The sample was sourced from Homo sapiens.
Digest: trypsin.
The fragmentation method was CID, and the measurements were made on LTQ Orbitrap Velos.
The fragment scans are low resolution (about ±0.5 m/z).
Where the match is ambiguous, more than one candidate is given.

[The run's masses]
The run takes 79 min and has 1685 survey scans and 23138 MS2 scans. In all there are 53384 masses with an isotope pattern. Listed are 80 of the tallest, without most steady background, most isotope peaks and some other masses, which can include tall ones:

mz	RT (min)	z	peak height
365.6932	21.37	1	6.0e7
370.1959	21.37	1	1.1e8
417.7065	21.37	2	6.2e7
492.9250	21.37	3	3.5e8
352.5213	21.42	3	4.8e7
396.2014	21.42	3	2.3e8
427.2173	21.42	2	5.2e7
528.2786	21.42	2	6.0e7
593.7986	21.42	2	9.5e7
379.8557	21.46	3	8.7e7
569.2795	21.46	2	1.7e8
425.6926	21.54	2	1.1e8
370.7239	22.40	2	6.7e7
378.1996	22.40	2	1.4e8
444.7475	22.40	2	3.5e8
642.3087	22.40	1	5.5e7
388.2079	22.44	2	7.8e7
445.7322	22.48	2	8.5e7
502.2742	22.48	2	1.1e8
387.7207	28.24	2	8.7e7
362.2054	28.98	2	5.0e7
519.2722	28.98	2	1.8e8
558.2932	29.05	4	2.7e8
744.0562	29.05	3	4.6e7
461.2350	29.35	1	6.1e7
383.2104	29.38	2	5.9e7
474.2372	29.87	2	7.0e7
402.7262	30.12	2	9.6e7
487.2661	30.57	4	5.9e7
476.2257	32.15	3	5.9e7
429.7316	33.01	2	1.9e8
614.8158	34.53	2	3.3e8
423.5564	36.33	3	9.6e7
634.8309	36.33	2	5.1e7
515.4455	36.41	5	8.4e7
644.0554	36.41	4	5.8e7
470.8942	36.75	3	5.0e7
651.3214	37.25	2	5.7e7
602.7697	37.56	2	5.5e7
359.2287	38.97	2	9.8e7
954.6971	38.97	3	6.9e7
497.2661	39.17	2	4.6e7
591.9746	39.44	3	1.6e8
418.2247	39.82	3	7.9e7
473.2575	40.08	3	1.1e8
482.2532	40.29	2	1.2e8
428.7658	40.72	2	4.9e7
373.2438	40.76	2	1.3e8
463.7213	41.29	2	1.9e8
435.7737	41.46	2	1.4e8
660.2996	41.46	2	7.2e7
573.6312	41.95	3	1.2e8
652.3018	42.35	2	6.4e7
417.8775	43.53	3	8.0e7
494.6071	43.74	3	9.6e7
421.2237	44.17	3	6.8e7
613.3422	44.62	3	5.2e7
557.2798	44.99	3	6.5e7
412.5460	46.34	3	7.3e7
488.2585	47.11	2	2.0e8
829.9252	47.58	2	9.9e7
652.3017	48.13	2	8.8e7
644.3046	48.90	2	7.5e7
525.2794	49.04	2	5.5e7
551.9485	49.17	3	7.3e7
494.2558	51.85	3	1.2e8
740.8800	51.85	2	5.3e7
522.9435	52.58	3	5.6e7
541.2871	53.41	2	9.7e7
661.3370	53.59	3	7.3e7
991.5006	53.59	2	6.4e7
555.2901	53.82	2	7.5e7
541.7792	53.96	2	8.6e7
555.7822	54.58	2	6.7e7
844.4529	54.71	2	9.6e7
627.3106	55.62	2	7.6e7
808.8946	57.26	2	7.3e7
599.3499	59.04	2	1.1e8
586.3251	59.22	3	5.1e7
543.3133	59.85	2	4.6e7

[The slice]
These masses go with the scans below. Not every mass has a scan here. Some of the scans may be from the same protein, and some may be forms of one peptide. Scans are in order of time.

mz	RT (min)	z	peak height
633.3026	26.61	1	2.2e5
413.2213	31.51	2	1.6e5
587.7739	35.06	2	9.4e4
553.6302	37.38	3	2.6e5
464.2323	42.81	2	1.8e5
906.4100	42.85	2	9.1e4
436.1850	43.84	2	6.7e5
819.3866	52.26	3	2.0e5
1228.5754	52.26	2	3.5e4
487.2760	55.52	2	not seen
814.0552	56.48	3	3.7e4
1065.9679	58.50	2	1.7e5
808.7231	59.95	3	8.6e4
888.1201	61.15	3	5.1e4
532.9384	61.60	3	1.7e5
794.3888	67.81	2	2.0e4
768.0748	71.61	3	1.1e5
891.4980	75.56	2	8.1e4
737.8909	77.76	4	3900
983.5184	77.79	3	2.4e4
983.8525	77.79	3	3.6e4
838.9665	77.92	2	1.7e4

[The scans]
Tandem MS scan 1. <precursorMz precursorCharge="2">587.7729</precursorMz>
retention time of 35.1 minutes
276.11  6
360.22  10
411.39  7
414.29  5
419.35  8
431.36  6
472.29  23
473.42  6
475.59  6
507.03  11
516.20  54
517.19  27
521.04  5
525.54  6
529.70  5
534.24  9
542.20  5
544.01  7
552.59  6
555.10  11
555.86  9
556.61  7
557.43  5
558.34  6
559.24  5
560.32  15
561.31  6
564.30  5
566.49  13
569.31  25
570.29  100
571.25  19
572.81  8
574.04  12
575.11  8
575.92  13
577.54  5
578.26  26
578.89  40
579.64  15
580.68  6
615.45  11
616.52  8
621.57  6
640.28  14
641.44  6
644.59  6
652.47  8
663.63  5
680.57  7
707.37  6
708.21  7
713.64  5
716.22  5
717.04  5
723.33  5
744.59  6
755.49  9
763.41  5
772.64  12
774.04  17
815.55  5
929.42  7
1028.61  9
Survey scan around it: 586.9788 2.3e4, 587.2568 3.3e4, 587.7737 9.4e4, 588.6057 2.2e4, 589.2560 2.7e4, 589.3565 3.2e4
Fragment assignments:
360.22 → y3
431.36 → y4
560.32 → y5
707.37 → y6
615.45 → b5
815.55 → b7
929.42 → b8
1028.61 → b9
414.29 → y4-NH3
578.89 → precursor-H2O 2+
561.31 → y5 isotope
Candidate: [-17.0265]-QLENM[+15.9949]EANVK (90%)
Source protein: Cyclin-T1 (CCNT1, O60563)

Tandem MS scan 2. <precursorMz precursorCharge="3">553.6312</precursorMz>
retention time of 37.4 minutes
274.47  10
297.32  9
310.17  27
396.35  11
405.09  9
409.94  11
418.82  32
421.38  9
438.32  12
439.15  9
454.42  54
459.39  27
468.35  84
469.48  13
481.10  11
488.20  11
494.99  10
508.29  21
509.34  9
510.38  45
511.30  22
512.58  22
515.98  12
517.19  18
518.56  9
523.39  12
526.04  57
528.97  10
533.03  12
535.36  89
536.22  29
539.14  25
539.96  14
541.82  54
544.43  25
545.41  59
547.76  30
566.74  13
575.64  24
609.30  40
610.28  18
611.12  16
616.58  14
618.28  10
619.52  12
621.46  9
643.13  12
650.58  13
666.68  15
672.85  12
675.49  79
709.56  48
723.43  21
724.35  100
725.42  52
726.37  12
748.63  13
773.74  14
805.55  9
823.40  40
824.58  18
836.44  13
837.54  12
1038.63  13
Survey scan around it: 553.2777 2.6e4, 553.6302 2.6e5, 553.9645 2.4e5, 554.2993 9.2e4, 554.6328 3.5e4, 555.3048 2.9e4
Fragment assignments:
310.17 → y2
510.38 → y4
609.30 → y5
724.35 → y6
823.40 → y7
1038.63 → y10
709.56 → y13 2+
773.74 → y14 2+
508.29 → b4
621.46 → b5
836.44 → b8
418.82 → b8 2+
468.35 → b9 2+
526.04 → b10 2+
675.49 → b13 2+
459.39 → b9-H2O 2+
547.76 → precursor-H2O 3+
509.34 → b4 isotope
610.28 → y5 isotope
725.42 → y6 isotope
824.58 → y7 isotope
Candidate: LKEHLGSAVDVAEYK (99%)
Source protein: DNA-binding protein SATB2 (SATB2, Q9UPW6)

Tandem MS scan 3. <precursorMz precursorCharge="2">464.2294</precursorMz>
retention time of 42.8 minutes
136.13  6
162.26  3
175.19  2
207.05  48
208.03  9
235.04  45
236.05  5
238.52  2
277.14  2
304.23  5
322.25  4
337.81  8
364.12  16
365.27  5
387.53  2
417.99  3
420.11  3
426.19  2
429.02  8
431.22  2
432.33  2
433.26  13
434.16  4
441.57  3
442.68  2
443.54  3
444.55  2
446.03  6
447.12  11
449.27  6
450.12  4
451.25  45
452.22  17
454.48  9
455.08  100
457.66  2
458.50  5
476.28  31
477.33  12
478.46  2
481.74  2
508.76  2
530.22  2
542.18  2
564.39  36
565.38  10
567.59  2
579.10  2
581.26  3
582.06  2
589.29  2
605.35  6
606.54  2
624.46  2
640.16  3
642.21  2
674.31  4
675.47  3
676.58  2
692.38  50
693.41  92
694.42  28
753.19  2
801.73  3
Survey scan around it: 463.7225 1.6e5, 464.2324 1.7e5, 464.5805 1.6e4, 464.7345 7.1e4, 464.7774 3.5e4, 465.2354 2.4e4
Fragment assignments:
175.19 → y1
304.23 → y2
451.25 → y3
564.39 → y4
693.41 → y5
429.02 → y6 2+
235.04 → b2
364.12 → b3
477.33 → b4
624.46 → b5
433.26 → y3-H2O
207.05 → a2
449.27 → a4
455.08 → precursor-H2O 2+
136.13 → imm(Y)
365.27 → b3 isotope
452.22 → y3 isotope
478.46 → b4 isotope
565.38 → y4 isotope
694.42 → y5 isotope
Candidate: AYEIFER (99%)
Source protein: Nucleolar complex protein 4 homolog (NOC4L, Q9BVI4)

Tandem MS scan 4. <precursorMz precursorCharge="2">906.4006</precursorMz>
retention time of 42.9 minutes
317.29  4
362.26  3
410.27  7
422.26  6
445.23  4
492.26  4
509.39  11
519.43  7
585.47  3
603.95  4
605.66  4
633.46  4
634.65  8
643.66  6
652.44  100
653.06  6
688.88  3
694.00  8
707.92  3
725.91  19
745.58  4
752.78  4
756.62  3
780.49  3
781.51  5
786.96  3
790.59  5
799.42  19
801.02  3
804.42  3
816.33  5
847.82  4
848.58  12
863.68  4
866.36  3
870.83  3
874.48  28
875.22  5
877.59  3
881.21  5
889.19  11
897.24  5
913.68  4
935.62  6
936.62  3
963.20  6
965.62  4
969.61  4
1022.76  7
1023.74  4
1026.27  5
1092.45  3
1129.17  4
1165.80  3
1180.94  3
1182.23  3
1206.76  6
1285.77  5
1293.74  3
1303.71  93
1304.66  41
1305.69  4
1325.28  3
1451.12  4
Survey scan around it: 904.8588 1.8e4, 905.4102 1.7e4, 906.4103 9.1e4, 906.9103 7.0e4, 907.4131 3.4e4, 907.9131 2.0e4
Fragment assignments:
519.43 → y4
848.58 → y7
935.62 → y8
1022.76 → y9
1206.76 → y11
603.95 → y11 2+
1303.71 → y12
652.44 → y12 2+
725.91 → y13 2+
799.42 → y14 2+
362.26 → b3
509.39 → b4
790.59 → b7
877.59 → b8
1293.74 → b12
1285.77 → y12-H2O
1023.74 → y9 isotope
1304.66 → y12 isotope
Candidate: DVFM[+15.9949]PPSSSSELQESR (99%)
Source protein: Methyl-CpG-binding domain protein 4 (MBD4, O95243)

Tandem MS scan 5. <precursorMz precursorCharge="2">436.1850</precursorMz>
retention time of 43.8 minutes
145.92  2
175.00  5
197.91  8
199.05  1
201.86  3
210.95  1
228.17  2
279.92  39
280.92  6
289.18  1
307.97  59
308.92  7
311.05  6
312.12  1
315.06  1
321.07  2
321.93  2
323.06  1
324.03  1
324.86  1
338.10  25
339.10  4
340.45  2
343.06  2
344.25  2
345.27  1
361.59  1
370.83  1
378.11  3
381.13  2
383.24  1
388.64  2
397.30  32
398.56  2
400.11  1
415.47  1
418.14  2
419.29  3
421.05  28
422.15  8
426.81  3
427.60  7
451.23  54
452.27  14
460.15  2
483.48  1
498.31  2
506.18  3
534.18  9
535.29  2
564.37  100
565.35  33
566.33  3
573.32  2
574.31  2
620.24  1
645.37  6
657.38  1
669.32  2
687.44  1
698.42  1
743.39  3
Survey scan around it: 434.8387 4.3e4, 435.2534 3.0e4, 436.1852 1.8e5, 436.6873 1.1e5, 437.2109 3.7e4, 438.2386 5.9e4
Fragment assignments:
175.00 → y1
421.05 → y3
321.93 → b3
451.23 → b4
422.15 → y3 isotope
452.27 → b4 isotope
Candidate: SPHEDMR (60%); or something else (40%)
Source protein: Serine/threonine-protein kinase mTOR (MTOR, P42345), if the peptide is right

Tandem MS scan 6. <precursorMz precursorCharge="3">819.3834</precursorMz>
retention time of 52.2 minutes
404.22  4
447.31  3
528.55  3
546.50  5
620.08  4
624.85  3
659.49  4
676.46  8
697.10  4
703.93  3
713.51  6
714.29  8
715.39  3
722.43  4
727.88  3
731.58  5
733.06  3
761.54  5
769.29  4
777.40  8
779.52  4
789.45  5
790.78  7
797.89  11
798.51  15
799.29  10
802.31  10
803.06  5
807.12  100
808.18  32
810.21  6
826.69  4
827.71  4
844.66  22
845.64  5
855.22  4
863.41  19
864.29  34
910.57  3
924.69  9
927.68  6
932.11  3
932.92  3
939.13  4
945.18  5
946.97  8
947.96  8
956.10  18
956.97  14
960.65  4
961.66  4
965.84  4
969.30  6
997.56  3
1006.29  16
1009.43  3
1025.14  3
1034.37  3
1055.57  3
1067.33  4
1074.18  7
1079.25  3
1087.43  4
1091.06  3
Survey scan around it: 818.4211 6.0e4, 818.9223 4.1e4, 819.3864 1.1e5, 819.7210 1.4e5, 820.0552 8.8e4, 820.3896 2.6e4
Fragment assignments:
404.22 → y4
676.46 → y7
777.40 → y8
807.12 → y15 2+
863.41 → y16 2+
927.68 → y17 2+
956.10 → y18 2+
1079.25 → y20 2+
447.31 → b4
546.50 → b5
731.58 → b7
844.66 → b8
797.89 → y15-H2O 2+
946.97 → y18-H2O 2+
713.51 → b7-H2O
924.69 → y9 or b9-NH3
845.64 → b8 isotope
Candidate: GELFVGQLPSEEM[+15.9949]VM[+15.9949]TGSQGATR (90%)
Source protein: Nucleolar complex protein 4 homolog (NOC4L, Q9BVI4)

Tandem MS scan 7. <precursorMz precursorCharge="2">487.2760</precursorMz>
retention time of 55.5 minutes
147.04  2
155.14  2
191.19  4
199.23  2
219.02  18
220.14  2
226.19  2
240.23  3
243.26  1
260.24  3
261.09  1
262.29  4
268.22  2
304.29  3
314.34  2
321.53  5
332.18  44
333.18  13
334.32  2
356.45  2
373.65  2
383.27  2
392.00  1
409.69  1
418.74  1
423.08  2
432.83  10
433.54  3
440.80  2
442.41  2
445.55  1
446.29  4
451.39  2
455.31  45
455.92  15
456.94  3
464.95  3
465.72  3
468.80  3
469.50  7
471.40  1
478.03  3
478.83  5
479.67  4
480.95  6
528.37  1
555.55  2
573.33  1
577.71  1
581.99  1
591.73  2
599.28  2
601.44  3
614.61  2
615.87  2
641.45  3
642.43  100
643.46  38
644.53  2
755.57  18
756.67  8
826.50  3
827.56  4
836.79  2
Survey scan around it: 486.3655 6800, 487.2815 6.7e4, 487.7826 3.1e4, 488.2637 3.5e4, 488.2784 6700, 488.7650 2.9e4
Fragment assignments:
333.18 → y2
446.29 → y3
642.43 → y5
755.57 → y6
826.50 → y7
219.02 → b2
332.18 → b3
641.45 → b6
827.56 → b7
191.19 → a2
304.29 → a3
643.46 → y5 isotope
756.67 → y6 isotope
Candidate: M[+15.9949]AIPVLWK (99%)
Source protein: Methyl-CpG-binding domain protein 4 (MBD4, O95243)

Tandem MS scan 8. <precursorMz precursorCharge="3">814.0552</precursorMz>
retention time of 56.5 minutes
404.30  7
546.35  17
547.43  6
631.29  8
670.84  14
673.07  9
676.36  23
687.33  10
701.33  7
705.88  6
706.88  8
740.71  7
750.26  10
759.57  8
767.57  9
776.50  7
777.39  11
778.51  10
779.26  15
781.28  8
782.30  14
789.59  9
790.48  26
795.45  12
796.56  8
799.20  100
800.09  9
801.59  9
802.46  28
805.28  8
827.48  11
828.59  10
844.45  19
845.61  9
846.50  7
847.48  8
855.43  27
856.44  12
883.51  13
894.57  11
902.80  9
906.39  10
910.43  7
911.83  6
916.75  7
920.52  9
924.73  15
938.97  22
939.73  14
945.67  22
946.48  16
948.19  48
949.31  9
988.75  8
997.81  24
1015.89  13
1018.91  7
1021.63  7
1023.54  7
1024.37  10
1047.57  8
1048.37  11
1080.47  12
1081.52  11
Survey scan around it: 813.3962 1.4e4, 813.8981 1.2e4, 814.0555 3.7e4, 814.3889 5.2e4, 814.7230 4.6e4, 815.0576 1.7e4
Against scan 6, the neutral mass is about 15.98 Da lighter. The peaks in common include scan 6's b5, b8, y4, y7 and y8. Moved by the same mass, divided by the ion's charge: that scan's y15 2+ to 799.20, y16 2+ to 855.43, y18 2+ to 948.19.
Fragment assignments:
404.30 → y4
676.36 → y7
777.39 → y8
1023.54 → y10
706.88 → y13 2+
799.20 → y15 2+
855.43 → y16 2+
948.19 → y18 2+
546.35 → b5
844.45 → b8
1018.91 → b19 2+
1047.57 → b20 2+
906.39 → y9-H2O
910.43 → y17-H2O 2+
827.48 → b8-NH3
547.43 → b5 isotope
845.61 → b8 isotope
Candidate: GELFVGQLPSEEMVM[+15.9949]TGSQGATR (98%)
Source protein: Nucleolar complex protein 4 homolog (NOC4L, Q9BVI4)

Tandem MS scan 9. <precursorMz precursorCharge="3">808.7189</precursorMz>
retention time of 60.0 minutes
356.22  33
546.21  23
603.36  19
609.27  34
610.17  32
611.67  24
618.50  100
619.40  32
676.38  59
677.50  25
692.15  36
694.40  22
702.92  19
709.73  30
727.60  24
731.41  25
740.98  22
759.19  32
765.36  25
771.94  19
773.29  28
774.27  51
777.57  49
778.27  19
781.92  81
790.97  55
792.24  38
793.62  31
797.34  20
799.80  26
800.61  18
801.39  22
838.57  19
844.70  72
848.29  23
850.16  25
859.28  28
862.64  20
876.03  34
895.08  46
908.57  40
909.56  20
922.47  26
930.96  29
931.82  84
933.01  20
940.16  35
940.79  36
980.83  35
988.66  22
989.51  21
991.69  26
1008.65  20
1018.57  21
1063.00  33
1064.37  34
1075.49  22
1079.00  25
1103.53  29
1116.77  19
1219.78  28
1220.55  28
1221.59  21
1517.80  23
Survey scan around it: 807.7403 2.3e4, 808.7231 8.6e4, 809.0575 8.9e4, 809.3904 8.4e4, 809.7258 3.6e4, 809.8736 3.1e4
Relative to scan 8, the neutral mass is about 16.01 Da lighter. Shared peaks include scan 8's b8, y7 and y8. Moved by the same mass, divided by the ion's charge: scan 8's y15 2+ to 790.97, y18 2+ to 940.16.
Fragment assignments:
676.38 → y7
777.57 → y8
908.57 → y9
790.97 → y15 2+
940.16 → y18 2+
1063.00 → y20 2+
603.36 → b6
731.41 → b7
844.70 → b8
709.73 → b13 2+
759.19 → b14 2+
1075.49 → b21 2+
838.57 → y16-H2O 2+
1116.77 → b22-H2O 2+
677.50 → y7 isotope
909.56 → y9 isotope
Candidate: GELFVGQLPSEEMVMTGSQGATR (90%)
Source protein: Nucleolar complex protein 4 homolog (NOC4L, Q9BVI4)

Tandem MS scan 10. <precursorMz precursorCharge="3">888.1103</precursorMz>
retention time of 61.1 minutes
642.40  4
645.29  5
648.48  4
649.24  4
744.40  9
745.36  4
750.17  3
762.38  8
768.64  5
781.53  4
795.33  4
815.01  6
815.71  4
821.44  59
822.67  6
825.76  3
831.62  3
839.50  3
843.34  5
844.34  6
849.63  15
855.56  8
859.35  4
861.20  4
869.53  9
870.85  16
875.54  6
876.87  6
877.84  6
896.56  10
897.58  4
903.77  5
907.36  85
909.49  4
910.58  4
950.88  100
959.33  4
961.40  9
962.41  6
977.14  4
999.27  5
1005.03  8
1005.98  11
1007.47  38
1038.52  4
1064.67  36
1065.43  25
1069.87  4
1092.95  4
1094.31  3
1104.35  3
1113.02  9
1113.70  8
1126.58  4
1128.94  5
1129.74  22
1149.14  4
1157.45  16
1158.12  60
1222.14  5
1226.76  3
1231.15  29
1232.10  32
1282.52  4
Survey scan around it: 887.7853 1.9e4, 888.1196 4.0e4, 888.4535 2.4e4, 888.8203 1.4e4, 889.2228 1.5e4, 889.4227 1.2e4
Fragment assignments:
1226.76 → y11
907.36 → y16 2+
950.88 → y17 2+
1007.47 → y18 2+
1129.74 → y20 2+
1158.12 → y21 2+
1232.10 → y22 2+
762.38 → b7
744.40 → b7-H2O
821.44 → y22 3+ or a8
745.36 → b7-H2O isotope
Candidate: VTFGEDLSPEVFDESLPAN[+0.9840]TPLRK (65%); or VTFGEDLSPEVFDESLPANTPLRK with an M+1 precursor (10%); or something else (25%)
The 1 Da shift has two readings: isotope or deamidation.
Source protein: Cell division cycle-associated protein 2 (CDCA2, Q69YH5), if the peptide is right

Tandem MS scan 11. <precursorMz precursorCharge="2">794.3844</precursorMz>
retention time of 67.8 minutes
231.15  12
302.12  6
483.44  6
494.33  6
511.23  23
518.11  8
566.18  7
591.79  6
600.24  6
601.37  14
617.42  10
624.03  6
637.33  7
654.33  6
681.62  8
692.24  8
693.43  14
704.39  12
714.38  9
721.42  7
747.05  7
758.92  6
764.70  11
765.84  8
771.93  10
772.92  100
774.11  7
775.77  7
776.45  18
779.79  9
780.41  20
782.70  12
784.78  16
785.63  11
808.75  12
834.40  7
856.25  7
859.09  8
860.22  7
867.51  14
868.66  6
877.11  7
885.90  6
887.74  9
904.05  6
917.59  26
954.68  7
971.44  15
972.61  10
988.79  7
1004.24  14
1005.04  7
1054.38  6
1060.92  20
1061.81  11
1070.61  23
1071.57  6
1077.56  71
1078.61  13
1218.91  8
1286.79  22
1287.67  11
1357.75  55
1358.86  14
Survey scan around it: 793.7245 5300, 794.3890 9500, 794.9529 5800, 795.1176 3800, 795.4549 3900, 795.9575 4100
Fragment assignments:
231.15 → y2
302.12 → y3
518.11 → y5
617.42 → y6
780.41 → y7
867.51 → y8
1077.56 → y10
1287.67 → y12
511.23 → b4
721.42 → b6
971.44 → b8
1070.61 → b9
1286.79 → b11
1357.75 → b12
494.33 → b4-NH3
704.39 → b6-NH3
483.44 → a4
693.43 → a6
868.66 → y8 isotope
972.61 → b8 isotope
1071.57 → b9 isotope
1078.61 → y10 isotope
1358.86 → b12 isotope
Candidate: WNPLPLSYVTDAPD (99%)
Source protein: DNA-binding protein SATB2 (SATB2, Q9UPW6)

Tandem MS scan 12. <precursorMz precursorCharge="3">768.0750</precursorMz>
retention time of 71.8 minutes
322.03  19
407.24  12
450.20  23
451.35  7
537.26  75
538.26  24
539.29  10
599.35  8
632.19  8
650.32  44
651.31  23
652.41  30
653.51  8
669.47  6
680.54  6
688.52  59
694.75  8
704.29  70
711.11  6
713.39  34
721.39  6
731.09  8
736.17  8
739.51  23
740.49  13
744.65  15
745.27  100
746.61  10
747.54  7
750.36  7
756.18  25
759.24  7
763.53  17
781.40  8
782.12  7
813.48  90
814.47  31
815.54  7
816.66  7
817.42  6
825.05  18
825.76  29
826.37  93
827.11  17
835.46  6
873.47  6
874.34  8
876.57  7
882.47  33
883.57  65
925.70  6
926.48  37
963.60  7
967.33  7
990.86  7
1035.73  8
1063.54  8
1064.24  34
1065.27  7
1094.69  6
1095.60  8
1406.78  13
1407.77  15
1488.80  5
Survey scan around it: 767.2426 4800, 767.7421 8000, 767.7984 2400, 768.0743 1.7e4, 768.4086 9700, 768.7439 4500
Fragment assignments:
322.03 → y2
450.20 → y3
537.26 → y4
650.32 → y5
763.53 → y6
876.57 → y7
963.60 → y8
782.12 → y13 2+
825.76 → y14 2+
652.41 → b7
739.51 → b8
713.39 → b14 2+
826.37 → b16 2+
926.48 → b18 2+
1064.24 → b20 2+
721.39 → b8-H2O
1407.77 → b14-H2O
704.29 → b14-H2O 2+
451.35 → y3 isotope
538.26 → y4 isotope
651.31 → y5 isotope
653.51 → b7 isotope
740.49 → b8 isotope
Candidate: LVVGGLLSPEEDQ[+0.9840]SLLLSQFR with an M+1 precursor (90%)
Source protein: Nucleolar complex protein 4 homolog (NOC4L, Q9BVI4)

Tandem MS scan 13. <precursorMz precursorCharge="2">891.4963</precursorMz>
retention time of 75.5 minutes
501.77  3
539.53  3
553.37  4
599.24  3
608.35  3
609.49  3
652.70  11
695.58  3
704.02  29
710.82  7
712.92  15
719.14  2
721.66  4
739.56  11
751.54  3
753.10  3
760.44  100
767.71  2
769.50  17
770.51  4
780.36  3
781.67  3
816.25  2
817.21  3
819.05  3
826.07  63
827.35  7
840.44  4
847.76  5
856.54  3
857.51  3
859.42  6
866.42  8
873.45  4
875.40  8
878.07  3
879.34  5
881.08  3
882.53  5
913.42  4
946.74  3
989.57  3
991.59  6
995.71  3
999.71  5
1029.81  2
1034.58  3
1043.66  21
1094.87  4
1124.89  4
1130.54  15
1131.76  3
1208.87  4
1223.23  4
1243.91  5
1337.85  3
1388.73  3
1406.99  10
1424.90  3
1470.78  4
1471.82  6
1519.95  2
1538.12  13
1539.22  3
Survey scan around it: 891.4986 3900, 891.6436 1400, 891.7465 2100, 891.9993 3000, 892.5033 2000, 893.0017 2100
Fragment assignments:
946.74 → y8
1043.66 → y9
1130.54 → y10
1243.91 → y11
539.53 → b6
652.70 → b7
739.56 → b8
1094.87 → b11
1337.85 → b13
1424.90 → b14
1538.12 → b15
721.66 → b8-H2O
1406.99 → b14-H2O
1519.95 → b15-H2O
1539.22 → b15 isotope
Candidate: LVVGGLLSPEEDQSLLL (99%)
Source protein: Nucleolar complex protein 4 homolog (NOC4L, Q9BVI4)

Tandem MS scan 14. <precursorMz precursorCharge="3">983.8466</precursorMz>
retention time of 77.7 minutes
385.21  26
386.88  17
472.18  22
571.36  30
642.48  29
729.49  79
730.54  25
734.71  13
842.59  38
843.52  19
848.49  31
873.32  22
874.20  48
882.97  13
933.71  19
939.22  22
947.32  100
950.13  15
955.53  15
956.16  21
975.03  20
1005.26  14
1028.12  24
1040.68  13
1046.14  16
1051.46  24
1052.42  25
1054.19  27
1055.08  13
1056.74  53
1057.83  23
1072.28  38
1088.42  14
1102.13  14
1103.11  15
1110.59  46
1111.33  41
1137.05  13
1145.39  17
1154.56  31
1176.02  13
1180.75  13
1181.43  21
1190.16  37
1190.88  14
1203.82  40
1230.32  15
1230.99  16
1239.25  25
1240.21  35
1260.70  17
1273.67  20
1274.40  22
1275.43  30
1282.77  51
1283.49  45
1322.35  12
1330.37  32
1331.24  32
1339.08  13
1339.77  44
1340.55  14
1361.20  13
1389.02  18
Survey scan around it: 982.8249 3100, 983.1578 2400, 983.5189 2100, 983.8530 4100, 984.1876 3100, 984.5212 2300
Fragment assignments:
385.21 → y3
571.36 → y5
642.48 → y6
729.49 → y7
842.59 → y8
955.53 → y9
1056.74 → y10
1203.82 → y11
1282.77 → y23 2+
848.49 → b8
1260.70 → b12
874.20 → b16 2+
947.32 → b17 2+
1111.33 → b20 2+
1154.56 → b21 2+
1190.16 → b22 2+
1283.49 → b24 2+
1339.77 → b25 2+
1102.13 → b20-H2O 2+
730.54 → y7 isotope
843.52 → y8 isotope
1057.83 → y10 isotope
Candidate: VTGQHPEVPPAFWN[+0.9840]NAFTLLSAVSLPR (65%); or VTGQHPEVPPAFWNN[+0.9840]AFTLLSAVSLPR (25%); or VTGQHPEVPPAFWNNAFTLLSAVSLPR with an M+1 precursor (5%)
Source protein: Nucleolar complex protein 4 homolog (NOC4L, Q9BVI4)

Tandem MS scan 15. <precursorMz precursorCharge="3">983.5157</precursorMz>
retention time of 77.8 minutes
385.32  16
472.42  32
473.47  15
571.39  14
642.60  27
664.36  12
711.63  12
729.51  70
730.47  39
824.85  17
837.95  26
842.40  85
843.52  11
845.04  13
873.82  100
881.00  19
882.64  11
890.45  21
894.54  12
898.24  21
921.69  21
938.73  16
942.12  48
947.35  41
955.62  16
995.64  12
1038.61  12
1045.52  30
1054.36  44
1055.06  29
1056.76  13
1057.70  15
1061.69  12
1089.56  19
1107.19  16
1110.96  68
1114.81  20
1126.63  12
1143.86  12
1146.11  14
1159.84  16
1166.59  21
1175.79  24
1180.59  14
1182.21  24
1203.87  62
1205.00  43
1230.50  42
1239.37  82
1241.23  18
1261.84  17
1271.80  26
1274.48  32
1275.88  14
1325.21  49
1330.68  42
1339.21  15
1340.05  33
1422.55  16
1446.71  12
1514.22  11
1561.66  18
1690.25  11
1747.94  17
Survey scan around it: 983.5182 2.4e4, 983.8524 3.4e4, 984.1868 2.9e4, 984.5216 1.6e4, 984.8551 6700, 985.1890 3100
Fragment assignments:
385.32 → y3
472.42 → y4
571.39 → y5
642.60 → y6
729.51 → y7
842.40 → y8
955.62 → y9
1056.76 → y10
1203.87 → y11
845.04 → y15 2+
898.24 → y24 3+
1446.71 → b13
837.95 → b15 2+
873.82 → b16 2+
947.35 → b17 2+
1054.36 → b19 2+
1110.96 → b20 2+
1239.37 → b23 2+
1339.21 → b25 2+
1230.50 → b23-H2O 2+
730.47 → y7 isotope
843.52 → y8 isotope
1205.00 → y11 isotope
Candidate: VTGQHPEVPPAFWNNAFTLLSAVSLPR (99%)
Source protein: Nucleolar complex protein 4 homolog (NOC4L, Q9BVI4)

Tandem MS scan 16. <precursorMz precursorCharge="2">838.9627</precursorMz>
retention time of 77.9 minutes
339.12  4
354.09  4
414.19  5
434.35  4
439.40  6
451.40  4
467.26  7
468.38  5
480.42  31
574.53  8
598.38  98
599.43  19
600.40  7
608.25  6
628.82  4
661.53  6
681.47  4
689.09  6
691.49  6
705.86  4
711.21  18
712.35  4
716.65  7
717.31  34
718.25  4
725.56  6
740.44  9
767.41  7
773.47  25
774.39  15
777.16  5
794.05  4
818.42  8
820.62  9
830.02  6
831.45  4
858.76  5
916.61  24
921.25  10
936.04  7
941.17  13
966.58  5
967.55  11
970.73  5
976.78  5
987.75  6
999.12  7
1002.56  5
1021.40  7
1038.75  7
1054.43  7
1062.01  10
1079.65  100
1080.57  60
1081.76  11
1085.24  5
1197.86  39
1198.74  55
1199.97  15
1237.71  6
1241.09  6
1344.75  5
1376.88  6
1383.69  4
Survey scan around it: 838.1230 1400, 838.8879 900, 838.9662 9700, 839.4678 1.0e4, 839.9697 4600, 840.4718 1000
Fragment assignments:
598.38 → y6
711.21 → y7
858.76 → y8
987.75 → y9
1197.86 → y11
480.42 → b5
966.58 → b9
1079.65 → b10
970.73 → y9-NH3
1376.88 → y13-NH3
830.02 → precursor-H2O 2+
599.43 → y6 isotope
712.35 → y7 isotope
1080.57 → b10 isotope
Candidate: GPEPVPLEFIPAQGLL (80%); or something else (20%)
Source protein: Nucleolar complex protein 4 homolog (NOC4L, Q9BVI4), if the peptide is right

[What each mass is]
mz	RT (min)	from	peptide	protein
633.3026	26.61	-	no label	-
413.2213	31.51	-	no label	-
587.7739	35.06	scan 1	[-17.0265]-QLENM[+15.9949]EANVK	CCNT1
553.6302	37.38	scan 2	LKEHLGSAVDVAEYK	SATB2
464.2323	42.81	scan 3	AYEIFER	NOC4L
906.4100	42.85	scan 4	DVFM[+15.9949]PPSSSSELQESR	MBD4
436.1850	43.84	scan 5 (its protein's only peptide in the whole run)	SPHEDMR (uncertain)	MTOR, if the peptide is right (rests on one peptide)
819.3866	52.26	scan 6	GELFVGQLPSEEM[+15.9949]VM[+15.9949]TGSQGATR	NOC4L
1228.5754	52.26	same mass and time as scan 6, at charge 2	GELFVGQLPSEEM[+15.9949]VM[+15.9949]TGSQGATR	NOC4L
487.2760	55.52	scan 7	M[+15.9949]AIPVLWK	MBD4
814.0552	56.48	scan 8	GELFVGQLPSEEMVM[+15.9949]TGSQGATR	NOC4L
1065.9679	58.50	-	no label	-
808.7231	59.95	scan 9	GELFVGQLPSEEMVMTGSQGATR	NOC4L
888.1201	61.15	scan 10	VTFGEDLSPEVFDESLPAN[+0.9840]TPLRK (uncertain)	CDCA2, if the peptide is right
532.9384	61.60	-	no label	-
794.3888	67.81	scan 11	WNPLPLSYVTDAPD	SATB2
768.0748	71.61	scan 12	LVVGGLLSPEEDQ[+0.9840]SLLLSQFR with an M+1 precursor	NOC4L
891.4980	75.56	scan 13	LVVGGLLSPEEDQSLLL	NOC4L
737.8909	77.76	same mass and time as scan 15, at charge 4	VTGQHPEVPPAFWNNAFTLLSAVSLPR	NOC4L
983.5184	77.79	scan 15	VTGQHPEVPPAFWNNAFTLLSAVSLPR	NOC4L
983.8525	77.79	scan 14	VTGQHPEVPPAFWN[+0.9840]NAFTLLSAVSLPR (modification uncertain)	NOC4L
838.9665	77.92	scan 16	GPEPVPLEFIPAQGLL (uncertain)	NOC4L, if the peptide is right

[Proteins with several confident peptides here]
- Scans 2 and 11: 2 peptides of DNA-binding protein SATB2 (SATB2, Q9UPW6). These scans cover residues 123-136 and 676-690 of its 733 residues.
- Scans 3, 6, 8, 9, 12, 13, 14 and 15: 5 peptides of Nucleolar complex protein 4 homolog (NOC4L, Q9BVI4). These scans cover residues 64-86, 152-172, 195-221 and 475-481 of its 516 residues. Scan 16 may belong here too.
- Scans 4 and 7: 2 peptides of Methyl-CpG-binding domain protein 4 (MBD4, O95243). These scans cover residues 187-202 and 473-480 of its 580 residues.